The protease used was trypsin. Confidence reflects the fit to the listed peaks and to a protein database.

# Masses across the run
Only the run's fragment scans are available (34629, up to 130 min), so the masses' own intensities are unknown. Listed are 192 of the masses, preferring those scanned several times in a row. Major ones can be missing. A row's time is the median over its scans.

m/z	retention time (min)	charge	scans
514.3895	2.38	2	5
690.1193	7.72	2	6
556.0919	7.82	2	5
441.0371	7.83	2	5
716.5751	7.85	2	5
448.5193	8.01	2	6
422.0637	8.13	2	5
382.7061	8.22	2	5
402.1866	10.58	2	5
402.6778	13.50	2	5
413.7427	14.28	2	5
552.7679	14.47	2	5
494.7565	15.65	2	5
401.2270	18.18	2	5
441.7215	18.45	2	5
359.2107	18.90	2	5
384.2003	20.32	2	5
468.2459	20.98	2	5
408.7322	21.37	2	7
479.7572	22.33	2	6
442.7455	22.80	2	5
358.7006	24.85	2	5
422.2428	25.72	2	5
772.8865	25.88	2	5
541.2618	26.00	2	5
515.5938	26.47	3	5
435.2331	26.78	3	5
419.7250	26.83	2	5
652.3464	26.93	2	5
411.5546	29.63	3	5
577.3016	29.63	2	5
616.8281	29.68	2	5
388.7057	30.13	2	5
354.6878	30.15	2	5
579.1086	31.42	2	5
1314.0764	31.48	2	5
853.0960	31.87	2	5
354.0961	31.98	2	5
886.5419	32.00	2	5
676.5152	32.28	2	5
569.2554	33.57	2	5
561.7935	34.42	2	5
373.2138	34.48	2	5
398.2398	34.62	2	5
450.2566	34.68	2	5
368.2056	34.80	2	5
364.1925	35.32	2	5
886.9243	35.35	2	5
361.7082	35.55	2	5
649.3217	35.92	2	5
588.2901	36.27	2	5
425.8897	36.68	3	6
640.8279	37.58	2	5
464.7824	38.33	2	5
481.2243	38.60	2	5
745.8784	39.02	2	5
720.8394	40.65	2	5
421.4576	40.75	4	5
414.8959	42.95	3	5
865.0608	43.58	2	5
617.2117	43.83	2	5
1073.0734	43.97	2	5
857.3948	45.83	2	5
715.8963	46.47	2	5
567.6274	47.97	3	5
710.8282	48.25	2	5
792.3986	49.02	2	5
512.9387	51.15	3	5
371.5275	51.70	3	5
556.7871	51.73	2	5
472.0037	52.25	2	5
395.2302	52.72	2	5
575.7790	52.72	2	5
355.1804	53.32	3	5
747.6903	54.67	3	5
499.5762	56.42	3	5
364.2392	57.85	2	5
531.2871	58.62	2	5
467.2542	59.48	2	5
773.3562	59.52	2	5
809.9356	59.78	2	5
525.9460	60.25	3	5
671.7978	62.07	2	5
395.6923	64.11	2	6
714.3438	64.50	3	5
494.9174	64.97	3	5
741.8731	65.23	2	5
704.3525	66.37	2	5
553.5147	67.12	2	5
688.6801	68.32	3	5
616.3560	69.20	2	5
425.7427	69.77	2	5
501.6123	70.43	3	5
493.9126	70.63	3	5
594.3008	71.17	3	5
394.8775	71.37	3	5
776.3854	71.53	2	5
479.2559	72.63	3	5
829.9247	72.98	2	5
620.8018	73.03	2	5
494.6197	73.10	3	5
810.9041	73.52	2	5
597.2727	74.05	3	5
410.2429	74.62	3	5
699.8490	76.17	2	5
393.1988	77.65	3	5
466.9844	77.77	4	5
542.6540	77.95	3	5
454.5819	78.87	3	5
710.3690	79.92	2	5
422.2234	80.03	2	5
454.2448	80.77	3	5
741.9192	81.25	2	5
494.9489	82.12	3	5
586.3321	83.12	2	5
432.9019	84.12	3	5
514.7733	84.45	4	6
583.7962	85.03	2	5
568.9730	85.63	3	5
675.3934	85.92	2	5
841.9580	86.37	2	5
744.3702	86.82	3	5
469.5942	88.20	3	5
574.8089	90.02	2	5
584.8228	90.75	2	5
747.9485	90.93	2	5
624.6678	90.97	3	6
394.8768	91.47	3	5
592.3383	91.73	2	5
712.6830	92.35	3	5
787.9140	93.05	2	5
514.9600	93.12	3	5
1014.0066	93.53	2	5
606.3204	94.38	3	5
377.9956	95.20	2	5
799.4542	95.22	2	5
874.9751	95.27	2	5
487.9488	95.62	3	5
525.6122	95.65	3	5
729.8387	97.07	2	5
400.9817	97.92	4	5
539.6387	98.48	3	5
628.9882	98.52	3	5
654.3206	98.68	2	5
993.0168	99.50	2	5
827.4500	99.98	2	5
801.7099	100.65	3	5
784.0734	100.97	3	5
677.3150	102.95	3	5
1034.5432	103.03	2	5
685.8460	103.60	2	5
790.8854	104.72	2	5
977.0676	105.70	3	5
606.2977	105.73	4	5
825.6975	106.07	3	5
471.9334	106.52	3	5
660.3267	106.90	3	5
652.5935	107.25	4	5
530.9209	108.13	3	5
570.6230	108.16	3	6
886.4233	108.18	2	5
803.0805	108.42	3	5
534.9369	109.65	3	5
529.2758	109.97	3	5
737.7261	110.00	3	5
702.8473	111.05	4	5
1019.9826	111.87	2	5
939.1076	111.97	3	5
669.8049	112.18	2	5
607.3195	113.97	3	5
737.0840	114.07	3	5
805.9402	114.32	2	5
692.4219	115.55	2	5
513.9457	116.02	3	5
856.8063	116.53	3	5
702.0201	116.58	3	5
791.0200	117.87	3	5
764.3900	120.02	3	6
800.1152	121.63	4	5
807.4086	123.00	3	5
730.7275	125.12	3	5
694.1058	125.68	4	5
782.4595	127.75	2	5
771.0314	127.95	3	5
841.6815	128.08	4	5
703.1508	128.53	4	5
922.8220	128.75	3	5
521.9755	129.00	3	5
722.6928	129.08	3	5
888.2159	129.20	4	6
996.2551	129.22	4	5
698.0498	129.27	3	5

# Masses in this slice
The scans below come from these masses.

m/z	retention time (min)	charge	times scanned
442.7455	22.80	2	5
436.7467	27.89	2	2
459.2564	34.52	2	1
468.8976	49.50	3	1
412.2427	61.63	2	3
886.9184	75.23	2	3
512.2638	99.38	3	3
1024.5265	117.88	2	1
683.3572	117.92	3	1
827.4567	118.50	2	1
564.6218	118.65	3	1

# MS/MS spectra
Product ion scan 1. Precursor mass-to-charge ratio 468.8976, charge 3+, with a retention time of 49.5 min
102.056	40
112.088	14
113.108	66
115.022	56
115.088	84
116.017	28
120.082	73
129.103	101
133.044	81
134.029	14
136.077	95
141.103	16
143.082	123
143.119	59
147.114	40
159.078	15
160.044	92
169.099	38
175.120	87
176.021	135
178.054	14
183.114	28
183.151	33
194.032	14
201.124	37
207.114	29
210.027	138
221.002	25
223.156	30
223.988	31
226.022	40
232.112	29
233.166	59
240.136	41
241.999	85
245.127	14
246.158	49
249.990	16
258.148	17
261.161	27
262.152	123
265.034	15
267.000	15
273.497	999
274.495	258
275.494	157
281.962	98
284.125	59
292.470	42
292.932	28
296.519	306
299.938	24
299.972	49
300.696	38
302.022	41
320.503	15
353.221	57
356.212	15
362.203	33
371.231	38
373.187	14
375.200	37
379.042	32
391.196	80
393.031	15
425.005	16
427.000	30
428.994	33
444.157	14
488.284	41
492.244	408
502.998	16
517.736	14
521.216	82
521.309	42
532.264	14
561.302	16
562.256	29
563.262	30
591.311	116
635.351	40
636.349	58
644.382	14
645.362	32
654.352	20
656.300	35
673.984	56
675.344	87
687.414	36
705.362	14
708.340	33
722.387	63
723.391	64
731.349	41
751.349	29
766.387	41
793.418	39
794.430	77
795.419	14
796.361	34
Peptide matches: {"EKLPADC(cam)VTESR": "99%"}
Annotation: y1 +R at 175.120, y2 +S at 262.152, y3 +E at 391.196, y4 +T at 492.244, y5 +V at 591.311, y6 +C(cam) at 751.349, y9^2 +PAD at 517.736, b2 +EK at 258.148, b3 +L at 371.231, b6 +PAD at 654.352, y2-NH3 at 245.127, y3-H2O at 373.187, b2-H2O at 240.136, b3-H2O at 353.221, b5-H2O at 521.309, b5-H2O^2 at 261.161, b6-H2O at 636.349, b7-H2O at 796.361, b10-H2O^2 at 563.262, a1 at 102.056, immonium R-NH3 at 112.088, immonium C(cam) at 133.044

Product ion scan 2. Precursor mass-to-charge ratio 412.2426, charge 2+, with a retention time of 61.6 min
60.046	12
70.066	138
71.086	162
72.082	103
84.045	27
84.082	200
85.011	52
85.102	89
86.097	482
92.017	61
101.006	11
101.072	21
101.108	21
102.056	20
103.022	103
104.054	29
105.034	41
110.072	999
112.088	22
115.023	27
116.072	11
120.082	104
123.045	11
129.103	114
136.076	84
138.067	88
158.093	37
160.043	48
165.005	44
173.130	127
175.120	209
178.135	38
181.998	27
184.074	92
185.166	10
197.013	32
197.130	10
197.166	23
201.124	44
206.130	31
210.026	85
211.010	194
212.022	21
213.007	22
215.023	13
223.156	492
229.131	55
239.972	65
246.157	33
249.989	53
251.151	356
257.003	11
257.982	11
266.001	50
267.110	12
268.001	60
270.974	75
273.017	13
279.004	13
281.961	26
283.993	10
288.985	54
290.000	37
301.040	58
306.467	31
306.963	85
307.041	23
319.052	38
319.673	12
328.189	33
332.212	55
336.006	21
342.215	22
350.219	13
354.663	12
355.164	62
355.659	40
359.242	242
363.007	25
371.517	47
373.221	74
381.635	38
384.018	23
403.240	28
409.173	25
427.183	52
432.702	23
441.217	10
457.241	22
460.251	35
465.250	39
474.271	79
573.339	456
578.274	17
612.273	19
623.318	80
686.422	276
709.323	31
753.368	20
Peptide matches: {"HLVDIAR": "99%"}
Annotation: y1 +R at 175.120, y2 +A at 246.157, y3 +I at 359.242, y4 +D at 474.271, y5 +V at 573.339, y6 +L at 686.422, b2 +HL at 251.151, b3 +V at 350.219, b4 +D at 465.250, y1-NH3 at 158.093, y2-NH3 at 229.131, y3-NH3 at 342.215, y4-NH3 at 457.241, b3-H2O at 332.212, a2 at 223.156, precursor-H2O^2 at 403.240, internal LVD at 328.189, immonium V at 72.082, immonium L/I at 86.097, immonium H at 110.072, immonium R-NH3 at 112.088

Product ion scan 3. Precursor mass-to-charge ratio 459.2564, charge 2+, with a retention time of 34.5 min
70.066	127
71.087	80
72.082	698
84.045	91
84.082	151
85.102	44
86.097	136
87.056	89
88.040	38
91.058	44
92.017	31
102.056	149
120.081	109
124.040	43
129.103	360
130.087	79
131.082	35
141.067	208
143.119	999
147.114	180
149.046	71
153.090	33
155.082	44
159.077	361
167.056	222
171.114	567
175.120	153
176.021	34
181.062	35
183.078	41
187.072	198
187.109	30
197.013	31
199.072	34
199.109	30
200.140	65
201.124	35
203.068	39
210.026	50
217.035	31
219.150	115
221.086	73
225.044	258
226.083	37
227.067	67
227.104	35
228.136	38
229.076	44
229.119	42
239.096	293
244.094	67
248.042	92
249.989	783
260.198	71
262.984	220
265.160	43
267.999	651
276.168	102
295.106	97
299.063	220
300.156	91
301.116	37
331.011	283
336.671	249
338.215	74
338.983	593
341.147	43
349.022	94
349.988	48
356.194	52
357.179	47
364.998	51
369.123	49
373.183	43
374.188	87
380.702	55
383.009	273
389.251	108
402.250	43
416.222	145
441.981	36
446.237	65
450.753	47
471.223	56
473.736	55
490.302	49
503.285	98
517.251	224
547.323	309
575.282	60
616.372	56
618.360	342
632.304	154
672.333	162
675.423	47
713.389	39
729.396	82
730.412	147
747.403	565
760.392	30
Peptide matches: {"AVEAGTLTR": "99%"}
Annotation: y1 +R at 175.120, y2 +T at 276.168, y3 +L at 389.251, y4 +T at 490.302, y5 +G at 547.323, y6 +A at 618.360, y7 +E at 747.403, b2 +AV at 171.114, b3 +E at 300.156, y5-H2O^2 at 265.160, y7-H2O at 729.396, a2 at 143.119, internal VEAG at 357.179, immonium V at 72.082, immonium E-H2O at 84.045, immonium L/I at 86.097, immonium E at 102.056

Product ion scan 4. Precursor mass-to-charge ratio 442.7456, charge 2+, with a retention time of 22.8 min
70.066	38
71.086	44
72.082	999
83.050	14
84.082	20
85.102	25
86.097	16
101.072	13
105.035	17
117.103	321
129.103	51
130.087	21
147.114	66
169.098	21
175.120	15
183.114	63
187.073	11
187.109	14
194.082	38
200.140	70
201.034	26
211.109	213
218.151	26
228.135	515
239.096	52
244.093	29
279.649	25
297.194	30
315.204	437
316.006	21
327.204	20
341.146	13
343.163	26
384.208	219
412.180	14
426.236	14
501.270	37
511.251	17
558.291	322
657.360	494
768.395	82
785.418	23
Peptide matches: {"VQVGGEPAK": "99%"}
Annotation: y1 +K at 147.114, y2 +A at 218.151, y3 +P at 315.204, y5 +GE at 501.270, y6 +G at 558.291, y6^2 at 279.649, y7 +V at 657.360, y8 +Q at 785.418, b2 +VQ at 228.135, b3 +V at 327.204, y1-H2O at 129.103, y1-NH3 at 130.087, y3-H2O at 297.194, y4-H2O at 426.236, y8-NH3 at 768.395, y8-H2O^2 at 384.208, b2-NH3 at 211.109, a2 at 200.140, internal PA at 169.098, internal GE at 187.073, internal GGE at 244.093, internal GGEP at 341.146, internal VGGE at 343.163, immonium P at 70.066, immonium V at 72.082, immonium K-NH3 at 84.082, immonium Q at 101.072

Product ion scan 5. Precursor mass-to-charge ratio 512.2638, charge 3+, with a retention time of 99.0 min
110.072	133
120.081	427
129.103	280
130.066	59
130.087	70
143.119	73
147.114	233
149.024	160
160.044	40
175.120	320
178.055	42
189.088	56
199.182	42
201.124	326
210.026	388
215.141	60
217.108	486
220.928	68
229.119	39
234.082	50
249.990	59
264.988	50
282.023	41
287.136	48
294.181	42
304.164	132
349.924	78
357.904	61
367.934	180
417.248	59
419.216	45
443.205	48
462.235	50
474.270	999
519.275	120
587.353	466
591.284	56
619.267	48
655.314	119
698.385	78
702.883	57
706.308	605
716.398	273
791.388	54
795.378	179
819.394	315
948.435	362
Peptide matches: {"KGEFEDIEIGIER": "99%"}
Annotation: y1 +R at 175.120, y2 +E at 304.164, y3 +I at 417.248, y4 +G at 474.270, y5 +I at 587.353, y5^2 at 294.181, y6 +E at 716.398, b4 at 462.235, b5 +E at 591.284, b6 +D at 706.308, b7 +I at 819.394, b8 +E at 948.435, y2-NH3 at 287.136, y6-H2O at 698.385, internal DI-CO at 201.124, internal DI at 229.119, immonium F at 120.081

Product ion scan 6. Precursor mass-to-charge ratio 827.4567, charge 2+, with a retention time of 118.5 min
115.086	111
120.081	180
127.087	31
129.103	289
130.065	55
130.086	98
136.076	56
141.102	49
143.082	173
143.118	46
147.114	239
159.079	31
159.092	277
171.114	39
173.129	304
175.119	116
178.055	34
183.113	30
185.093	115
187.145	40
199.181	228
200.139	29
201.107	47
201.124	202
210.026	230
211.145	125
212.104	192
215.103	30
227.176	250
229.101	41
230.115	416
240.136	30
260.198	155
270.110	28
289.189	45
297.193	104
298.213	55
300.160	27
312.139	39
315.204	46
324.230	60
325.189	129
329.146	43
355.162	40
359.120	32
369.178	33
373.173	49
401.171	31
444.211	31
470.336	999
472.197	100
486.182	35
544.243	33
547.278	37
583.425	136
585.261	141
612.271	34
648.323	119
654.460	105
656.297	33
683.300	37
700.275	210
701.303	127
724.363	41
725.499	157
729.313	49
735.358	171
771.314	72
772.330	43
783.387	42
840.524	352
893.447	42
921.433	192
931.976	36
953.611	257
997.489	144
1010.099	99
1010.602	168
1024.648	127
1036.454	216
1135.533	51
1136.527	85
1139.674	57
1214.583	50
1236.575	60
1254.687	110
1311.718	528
Peptide matches: {"AASLGDDALDAALPLIK": "99%"}
Annotation: y1 +K at 147.114, y2 +I at 260.198, y4 +PL at 470.336, y5 +L at 583.425, y6 +A at 654.460, y7 +A at 725.499, y8 +D at 840.524, y9 +L at 953.611, y10 +A at 1024.648, y11 +D at 1139.674, y12 +D at 1254.687, y13 +G at 1311.718, b2 +AA at 143.082, b3 +S at 230.115, y1-H2O at 129.103, y1-NH3 at 130.086, b3-H2O at 212.104, b4-H2O at 325.189, b7-H2O at 612.271, b8-H2O at 683.300, a2 at 115.086, internal LG-CO at 143.118, internal LG at 171.114, internal SL-CO at 173.129, internal SL-H2O at 183.113, internal LI-CO at 199.181, internal SL at 201.124, internal LP at 211.145, internal LI at 227.176, internal DAL at 300.160, internal LPL at 324.230, internal GDDA at 359.120, internal SLGD at 373.173, internal LGDD at 401.171

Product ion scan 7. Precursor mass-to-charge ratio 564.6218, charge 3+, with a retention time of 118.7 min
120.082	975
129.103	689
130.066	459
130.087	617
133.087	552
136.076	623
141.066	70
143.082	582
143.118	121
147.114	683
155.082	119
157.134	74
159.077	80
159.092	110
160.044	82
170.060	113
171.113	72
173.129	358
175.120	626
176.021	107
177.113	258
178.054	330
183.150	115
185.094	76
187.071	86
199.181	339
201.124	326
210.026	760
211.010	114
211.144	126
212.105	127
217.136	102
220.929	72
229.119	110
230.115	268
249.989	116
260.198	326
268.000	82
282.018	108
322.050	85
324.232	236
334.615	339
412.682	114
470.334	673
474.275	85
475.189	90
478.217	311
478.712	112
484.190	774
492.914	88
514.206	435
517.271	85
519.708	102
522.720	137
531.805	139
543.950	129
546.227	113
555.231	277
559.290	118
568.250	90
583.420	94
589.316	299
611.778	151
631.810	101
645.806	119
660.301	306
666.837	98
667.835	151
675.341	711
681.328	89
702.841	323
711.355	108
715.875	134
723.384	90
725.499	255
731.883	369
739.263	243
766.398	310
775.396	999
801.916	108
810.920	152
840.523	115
Relative to scan 6, the neutral mass is about 37.94 Da heavier. Recurring here: that scan's b2, b3, y1, y2, y4, y5, y7 and y8.
Peptide matches: {"AASLGDDALDAALPLIK and a calcium ion in place of two protons (+37.947 Da), position not fixed by the fragments": "90%"}
Annotation: y1 +K at 147.114, y2 +I at 260.198, y4 +PL at 470.334, y5 +L at 583.420, y7 +AA at 725.499, y8 +D at 840.523, y11^2 +D(ca)AL at 589.316, y13^2 +GD at 675.341, y14^2 +L at 731.883, y15^2 +S at 775.396, y15^3 at 517.271, y16^2 +A at 810.920, b2 +AA at 143.082, b3 +S at 230.115, b8 at 739.263, y1-H2O at 129.103, y1-NH3 at 130.087, y15-H2O^2 at 766.398, y16-H2O^2 at 801.916, b3-H2O at 212.105, internal LPL at 324.232

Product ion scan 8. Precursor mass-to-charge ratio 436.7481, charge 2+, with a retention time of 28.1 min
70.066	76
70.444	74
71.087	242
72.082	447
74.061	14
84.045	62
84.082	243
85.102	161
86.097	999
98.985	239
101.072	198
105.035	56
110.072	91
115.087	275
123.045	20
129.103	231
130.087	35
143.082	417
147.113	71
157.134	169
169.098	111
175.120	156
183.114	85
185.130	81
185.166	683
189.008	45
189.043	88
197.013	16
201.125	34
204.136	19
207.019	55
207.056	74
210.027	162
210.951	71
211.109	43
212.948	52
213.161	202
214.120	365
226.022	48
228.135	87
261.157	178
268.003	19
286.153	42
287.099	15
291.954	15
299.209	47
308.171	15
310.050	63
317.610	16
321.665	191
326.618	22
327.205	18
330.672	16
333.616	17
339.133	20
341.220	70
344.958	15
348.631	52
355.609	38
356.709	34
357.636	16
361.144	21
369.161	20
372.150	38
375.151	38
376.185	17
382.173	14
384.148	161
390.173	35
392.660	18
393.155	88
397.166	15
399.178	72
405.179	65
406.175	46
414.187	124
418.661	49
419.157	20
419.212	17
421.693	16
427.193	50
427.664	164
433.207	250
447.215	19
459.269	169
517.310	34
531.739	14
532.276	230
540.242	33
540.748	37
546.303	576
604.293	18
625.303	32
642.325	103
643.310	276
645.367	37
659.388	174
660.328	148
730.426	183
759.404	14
Peptide matches: {"LVQVGDGGK": "90%"}
Annotation: y1 +K at 147.113, y2 +G at 204.136, y3 +G at 261.157, y4 +D at 376.185, y5 +G at 433.207, y6 +V at 532.276, y7 +Q at 660.328, y7^2 at 330.672, y8 +V at 759.404, b2 +LV at 213.161, b3 +Q at 341.220, y1-H2O at 129.103, y1-NH3 at 130.087, y7-H2O at 642.325, y7-NH3 at 643.310, y7-H2O^2 at 321.665, a2 at 185.166, internal GDGG at 287.099, internal VQV at 327.205, immonium V at 72.082, immonium Q-NH3 at 84.045, immonium K-NH3 at 84.082, immonium L/I at 86.097, immonium Q at 101.072

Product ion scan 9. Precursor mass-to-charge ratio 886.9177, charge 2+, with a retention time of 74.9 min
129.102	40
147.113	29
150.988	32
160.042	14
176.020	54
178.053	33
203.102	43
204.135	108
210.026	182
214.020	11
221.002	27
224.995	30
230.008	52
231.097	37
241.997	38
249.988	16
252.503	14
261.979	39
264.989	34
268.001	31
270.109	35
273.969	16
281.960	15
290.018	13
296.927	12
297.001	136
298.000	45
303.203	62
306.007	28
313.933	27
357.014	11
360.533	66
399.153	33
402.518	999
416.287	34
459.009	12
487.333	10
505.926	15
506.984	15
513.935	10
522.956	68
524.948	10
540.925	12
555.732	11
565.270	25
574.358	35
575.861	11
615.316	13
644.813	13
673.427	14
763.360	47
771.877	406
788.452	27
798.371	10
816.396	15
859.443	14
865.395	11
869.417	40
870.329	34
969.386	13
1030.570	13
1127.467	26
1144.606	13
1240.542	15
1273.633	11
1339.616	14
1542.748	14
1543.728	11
Peptide matches: {"TEPGDENNQDVSALVGK": "99%"}
Annotation: y1 +K at 147.113, y2 +G at 204.135, y3 +V at 303.203, y4 +L at 416.287, y5 +A at 487.333, y6 +S at 574.358, y7 +V at 673.427, y8 +D at 788.452, y10 +NQ at 1030.570, y11 +N at 1144.606, y12 +E at 1273.633, y15 +PGD at 1542.748, y15^2 at 771.877, b2 +TE at 231.097, y1-H2O at 129.102, y15-NH3^2 at 763.360, a2 at 203.102, internal PGD at 270.109, internal EPGD at 399.153

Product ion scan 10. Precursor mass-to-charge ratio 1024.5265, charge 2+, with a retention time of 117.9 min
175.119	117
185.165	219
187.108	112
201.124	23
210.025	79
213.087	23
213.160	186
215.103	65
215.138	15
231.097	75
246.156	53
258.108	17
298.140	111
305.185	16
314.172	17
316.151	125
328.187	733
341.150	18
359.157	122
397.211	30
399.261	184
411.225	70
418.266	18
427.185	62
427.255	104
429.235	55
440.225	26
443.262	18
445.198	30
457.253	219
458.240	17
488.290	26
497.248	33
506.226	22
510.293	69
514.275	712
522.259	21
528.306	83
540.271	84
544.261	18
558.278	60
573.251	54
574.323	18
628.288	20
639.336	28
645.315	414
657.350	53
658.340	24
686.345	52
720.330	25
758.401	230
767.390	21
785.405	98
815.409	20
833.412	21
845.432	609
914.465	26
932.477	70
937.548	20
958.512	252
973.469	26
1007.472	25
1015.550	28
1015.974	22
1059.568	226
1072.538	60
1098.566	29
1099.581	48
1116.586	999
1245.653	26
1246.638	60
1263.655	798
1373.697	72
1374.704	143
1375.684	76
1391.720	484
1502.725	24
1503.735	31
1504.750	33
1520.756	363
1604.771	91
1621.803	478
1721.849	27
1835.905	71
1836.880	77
Peptide matches: {"LVDVTEQFGTLSLMGPNAR": "99%"}
Annotation: y1 +R at 175.119, y2 +A at 246.156, y4 +PN at 457.253, y5 +G at 514.275, y6 +M at 645.315, y7 +L at 758.401, y8 +S at 845.432, y9 +L at 958.512, y10 +T at 1059.568, y11 +G at 1116.586, y12 +F at 1263.655, y13 +Q at 1391.720, y14 +E at 1520.756, y15 +T at 1621.803, y17 +DV at 1835.905, b2 +LV at 213.160, b3 +D at 328.187, b4 +V at 427.255, b5 +T at 528.306, b6 +E at 657.350, b7 +Q at 785.405, b8 +F at 932.477, y4-NH3 at 440.225, y5-NH3 at 497.248, y6-NH3 at 628.288, y11-H2O at 1098.566, y12-H2O at 1245.653, y12-NH3 at 1246.638, y13-H2O at 1373.697, y14-NH3 at 1503.735, y15-NH3 at 1604.771, b5-H2O at 510.293, b6-H2O at 639.336, b7-H2O at 767.390, b8-H2O at 914.465, b10-H2O at 1072.538, a2 at 185.165, a4 at 399.261, internal VD-CO at 187.108, internal VT at 201.124, internal TE-H2O at 213.087, internal VD at 215.103, internal TL at 215.138, internal TE at 231.097, internal EQ at 258.108, internal DVT-H2O at 298.140, internal VDV at 314.172, internal DVT at 316.151, internal TEQ at 359.157, internal TEQF at 506.226, y14-NH3 13C at 1504.750

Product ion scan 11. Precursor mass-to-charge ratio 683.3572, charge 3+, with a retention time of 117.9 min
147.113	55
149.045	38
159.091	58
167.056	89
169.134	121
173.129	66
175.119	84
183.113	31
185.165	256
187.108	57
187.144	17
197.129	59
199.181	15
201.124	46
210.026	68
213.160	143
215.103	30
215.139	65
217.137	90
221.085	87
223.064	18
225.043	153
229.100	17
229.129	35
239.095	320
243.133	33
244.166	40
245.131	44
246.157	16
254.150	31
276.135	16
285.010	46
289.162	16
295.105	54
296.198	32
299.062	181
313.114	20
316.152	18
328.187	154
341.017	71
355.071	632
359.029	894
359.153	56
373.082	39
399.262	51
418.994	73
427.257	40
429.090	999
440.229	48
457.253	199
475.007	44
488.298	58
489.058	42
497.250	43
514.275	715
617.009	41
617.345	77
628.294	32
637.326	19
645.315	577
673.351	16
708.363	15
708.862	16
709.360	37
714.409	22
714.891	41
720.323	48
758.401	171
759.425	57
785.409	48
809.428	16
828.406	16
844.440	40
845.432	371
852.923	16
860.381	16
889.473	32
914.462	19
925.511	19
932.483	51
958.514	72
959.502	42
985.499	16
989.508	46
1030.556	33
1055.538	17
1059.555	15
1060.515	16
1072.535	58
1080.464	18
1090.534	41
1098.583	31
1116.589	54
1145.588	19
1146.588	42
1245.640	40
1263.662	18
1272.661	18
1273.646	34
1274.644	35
Same neutral mass as scan 10, in a different charge state and at about the same time. Recurring here: that scan's y5, y6, y7, y8, y9, y10, y11 and y12.
Peptide matches: {"LVDVTEQFGTLSLMGPNAR": "99%"}
Annotation: y1 +R at 175.119, y2 +A at 246.157, y4 +PN at 457.253, y4^2 at 229.129, y5 +G at 514.275, y6 +M at 645.315, y7 +L at 758.401, y8 +S at 845.432, y9 +L at 958.514, y10 +T at 1059.555, y11 +G at 1116.589, y12 +F at 1263.662, b2 +LV at 213.160, b3 +D at 328.187, b4 +V at 427.257, b7 +TEQ at 785.409, b8 +F at 932.483, b9 +G at 989.508, b10 +T at 1090.534, y4-NH3 at 440.229, y5-NH3 at 497.250, y6-NH3 at 628.294, y8-NH3 at 828.406, y11-H2O at 1098.583, y12-H2O at 1245.640, b8-H2O at 914.462, b10-H2O at 1072.535, b12-H2O at 1272.661, b12-NH3 at 1273.646, a2 at 185.165, a4 at 399.262, internal DVT at 316.152, b12-NH3 13C at 1274.644

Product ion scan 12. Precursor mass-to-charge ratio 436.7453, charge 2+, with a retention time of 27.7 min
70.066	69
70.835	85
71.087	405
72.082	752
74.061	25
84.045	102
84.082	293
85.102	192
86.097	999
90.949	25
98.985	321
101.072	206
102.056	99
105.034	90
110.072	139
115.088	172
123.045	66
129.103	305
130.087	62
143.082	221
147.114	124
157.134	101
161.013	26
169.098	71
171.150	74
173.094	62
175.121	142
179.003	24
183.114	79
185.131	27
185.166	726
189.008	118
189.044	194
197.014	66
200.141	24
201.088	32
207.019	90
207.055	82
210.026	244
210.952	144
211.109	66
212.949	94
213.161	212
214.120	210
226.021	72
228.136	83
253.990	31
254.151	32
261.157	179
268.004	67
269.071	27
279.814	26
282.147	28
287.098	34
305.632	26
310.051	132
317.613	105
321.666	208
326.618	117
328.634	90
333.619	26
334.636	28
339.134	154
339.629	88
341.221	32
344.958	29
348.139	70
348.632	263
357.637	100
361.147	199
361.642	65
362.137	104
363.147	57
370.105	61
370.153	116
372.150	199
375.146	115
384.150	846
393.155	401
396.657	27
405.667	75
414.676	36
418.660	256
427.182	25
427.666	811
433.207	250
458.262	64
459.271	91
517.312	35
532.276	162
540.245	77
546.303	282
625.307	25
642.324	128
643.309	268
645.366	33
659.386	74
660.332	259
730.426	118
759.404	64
The same precursor as scan 8 and at about the same time. The peaks in common include that scan's b2, b3, y1, y3, y5, y6, y7 and y8.
Peptide matches: {"LVQVGDGGK": "99%"}
Annotation: y1 +K at 147.114, y3 +GG at 261.157, y5 +GD at 433.207, y6 +V at 532.276, y7 +Q at 660.332, y8 +V at 759.404, b2 +LV at 213.161, b3 +Q at 341.221, y1-H2O at 129.103, y1-NH3 at 130.087, y7-H2O at 642.324, y7-NH3 at 643.309, y7-H2O^2 at 321.666, a2 at 185.166, internal GDGG at 287.098, immonium V at 72.082, immonium Q-NH3 at 84.045, immonium K-NH3 at 84.082, immonium L/I at 86.097, immonium Q at 101.072

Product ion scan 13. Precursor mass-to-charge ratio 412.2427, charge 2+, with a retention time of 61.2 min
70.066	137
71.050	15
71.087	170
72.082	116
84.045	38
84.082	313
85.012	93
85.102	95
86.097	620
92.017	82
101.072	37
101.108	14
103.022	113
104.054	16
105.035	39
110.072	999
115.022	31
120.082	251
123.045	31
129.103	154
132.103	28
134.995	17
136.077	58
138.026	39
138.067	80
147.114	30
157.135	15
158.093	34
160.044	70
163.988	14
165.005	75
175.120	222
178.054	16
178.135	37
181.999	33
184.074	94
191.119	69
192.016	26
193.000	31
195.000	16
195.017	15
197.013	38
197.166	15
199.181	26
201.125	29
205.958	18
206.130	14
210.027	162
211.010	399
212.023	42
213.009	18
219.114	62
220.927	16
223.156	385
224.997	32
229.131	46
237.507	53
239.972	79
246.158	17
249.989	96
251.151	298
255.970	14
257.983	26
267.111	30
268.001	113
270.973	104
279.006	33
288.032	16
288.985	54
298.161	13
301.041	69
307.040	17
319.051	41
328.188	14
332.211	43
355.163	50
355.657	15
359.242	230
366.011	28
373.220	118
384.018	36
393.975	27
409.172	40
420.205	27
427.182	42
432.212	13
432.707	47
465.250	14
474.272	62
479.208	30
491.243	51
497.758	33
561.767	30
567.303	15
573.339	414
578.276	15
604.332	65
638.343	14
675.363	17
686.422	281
The same precursor as scan 2 and at about the same time. Shared peaks include that scan's b2, b4, y1, y2, y3, y4, y5 and y6.
Peptide matches: {"HLVDIAR": "99%"}
Annotation: y1 +R at 175.120, y2 +A at 246.158, y3 +I at 359.242, y4 +D at 474.272, y5 +V at 573.339, y6 +L at 686.422, b2 +HL at 251.151, b4 +VD at 465.250, y1-NH3 at 158.093, y2-NH3 at 229.131, b3-H2O at 332.211, a2 at 223.156, internal LVD at 328.188, immonium V at 72.082, immonium L/I at 86.097, immonium H at 110.072

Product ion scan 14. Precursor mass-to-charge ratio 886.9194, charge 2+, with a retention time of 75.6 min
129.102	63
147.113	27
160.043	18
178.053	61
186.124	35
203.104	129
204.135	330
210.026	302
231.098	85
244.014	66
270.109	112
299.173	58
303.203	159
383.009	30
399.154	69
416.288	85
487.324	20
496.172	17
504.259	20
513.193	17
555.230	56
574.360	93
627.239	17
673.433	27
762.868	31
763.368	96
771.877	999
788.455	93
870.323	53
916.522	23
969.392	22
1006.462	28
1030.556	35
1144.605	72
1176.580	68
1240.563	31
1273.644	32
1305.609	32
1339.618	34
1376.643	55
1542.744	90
The same precursor as scan 9. The peaks in common include that scan's y6, y7, y8, y10, y11, y12, y15 and y15^2.
Peptide matches: {"TEPGDENNQDVSALVGK": "99%"}
Annotation: y1 +K at 147.113, y2 +G at 204.135, y3 +V at 303.203, y4 +L at 416.288, y5 +A at 487.324, y6 +S at 574.360, y7 +V at 673.433, y8 +D at 788.455, y9 +Q at 916.522, y10 +N at 1030.556, y11 +N at 1144.605, y12 +E at 1273.644, y15 +PGD at 1542.744, y15^2 at 771.877, b2 +TE at 231.098, y1-H2O at 129.102, y2-H2O at 186.124, y15-H2O^2 at 762.868, y15-NH3^2 at 763.368, a2 at 203.104, internal PGD at 270.109, internal EPGD at 399.154, internal PGDEN at 513.193, internal PGDENN at 627.239

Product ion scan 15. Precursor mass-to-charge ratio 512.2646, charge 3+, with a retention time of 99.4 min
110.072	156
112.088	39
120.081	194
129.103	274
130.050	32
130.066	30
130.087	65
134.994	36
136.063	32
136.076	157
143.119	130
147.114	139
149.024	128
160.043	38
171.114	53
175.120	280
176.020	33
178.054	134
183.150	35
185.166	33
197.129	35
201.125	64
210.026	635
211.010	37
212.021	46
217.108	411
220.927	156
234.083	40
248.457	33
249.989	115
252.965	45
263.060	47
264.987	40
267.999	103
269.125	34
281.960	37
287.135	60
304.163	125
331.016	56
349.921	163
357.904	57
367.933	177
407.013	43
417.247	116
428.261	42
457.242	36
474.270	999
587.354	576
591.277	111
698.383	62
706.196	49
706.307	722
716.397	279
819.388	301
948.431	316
The same precursor as scan 5 and at about the same time. Shared peaks include scan 5's b7, b8, y1, y2, y3, y4, y5 and y6.
Peptide matches: {"KGEFEDIEIGIER": "99%"}
Annotation: y1 +R at 175.120, y2 +E at 304.163, y3 +I at 417.247, y4 +G at 474.270, y5 +I at 587.354, y6 +E at 716.397, b5 at 591.277, b6 +D at 706.307, b7 +I at 819.388, b8 +E at 948.431, y2-NH3 at 287.135, y4-NH3 at 457.242, y6-H2O at 698.383, internal IG-CO at 143.119, internal IG at 171.114, immonium R-NH3 at 112.088, immonium F at 120.081

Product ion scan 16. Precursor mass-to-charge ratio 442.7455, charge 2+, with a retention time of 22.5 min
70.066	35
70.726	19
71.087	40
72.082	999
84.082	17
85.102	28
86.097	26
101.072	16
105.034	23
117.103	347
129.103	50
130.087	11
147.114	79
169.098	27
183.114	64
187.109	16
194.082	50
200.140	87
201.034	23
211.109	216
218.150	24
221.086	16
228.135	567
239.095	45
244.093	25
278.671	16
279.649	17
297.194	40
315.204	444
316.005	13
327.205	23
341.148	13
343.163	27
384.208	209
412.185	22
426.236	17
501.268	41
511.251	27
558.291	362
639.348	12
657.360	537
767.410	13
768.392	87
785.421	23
The same precursor as scan 4 and at about the same time. Recurring here: scan 4's y1, y2, y3, y5, y6, y6^2, y7 and y8.
Peptide matches: {"VQVGGEPAK": "99%"}
Annotation: y1 +K at 147.114, y2 +A at 218.150, y3 +P at 315.204, y5 +GE at 501.268, y6 +G at 558.291, y6^2 at 279.649, y7 +V at 657.360, y8 +Q at 785.421, b2 +VQ at 228.135, b3 +V at 327.205, y1-H2O at 129.103, y1-NH3 at 130.087, y3-H2O at 297.194, y4-H2O at 426.236, y7-H2O at 639.348, y8-H2O at 767.410, y8-NH3 at 768.392, y8-H2O^2 at 384.208, b2-NH3 at 211.109, a2 at 200.140, internal PA at 169.098, internal GGE at 244.093, internal GGEP at 341.148, internal VGGE at 343.163, immonium P at 70.066, immonium V at 72.082, immonium K-NH3 at 84.082, immonium Q at 101.072

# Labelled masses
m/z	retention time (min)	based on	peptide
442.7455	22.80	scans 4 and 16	VQVGGEPAK
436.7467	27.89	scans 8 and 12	LVQVGDGGK
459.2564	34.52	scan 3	AVEAGTLTR
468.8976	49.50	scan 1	EKLPADC(cam)VTESR
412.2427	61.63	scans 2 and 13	HLVDIAR
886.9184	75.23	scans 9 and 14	TEPGDENNQDVSALVGK
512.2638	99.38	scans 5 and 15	KGEFEDIEIGIER
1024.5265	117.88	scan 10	LVDVTEQFGTLSLMGPNAR
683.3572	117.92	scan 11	LVDVTEQFGTLSLMGPNAR
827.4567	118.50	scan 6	AASLGDDALDAALPLIK
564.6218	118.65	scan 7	AASLGDDALDAALPLIK with a calcium ion in place of two protons (+37.947 Da) (unlocalised)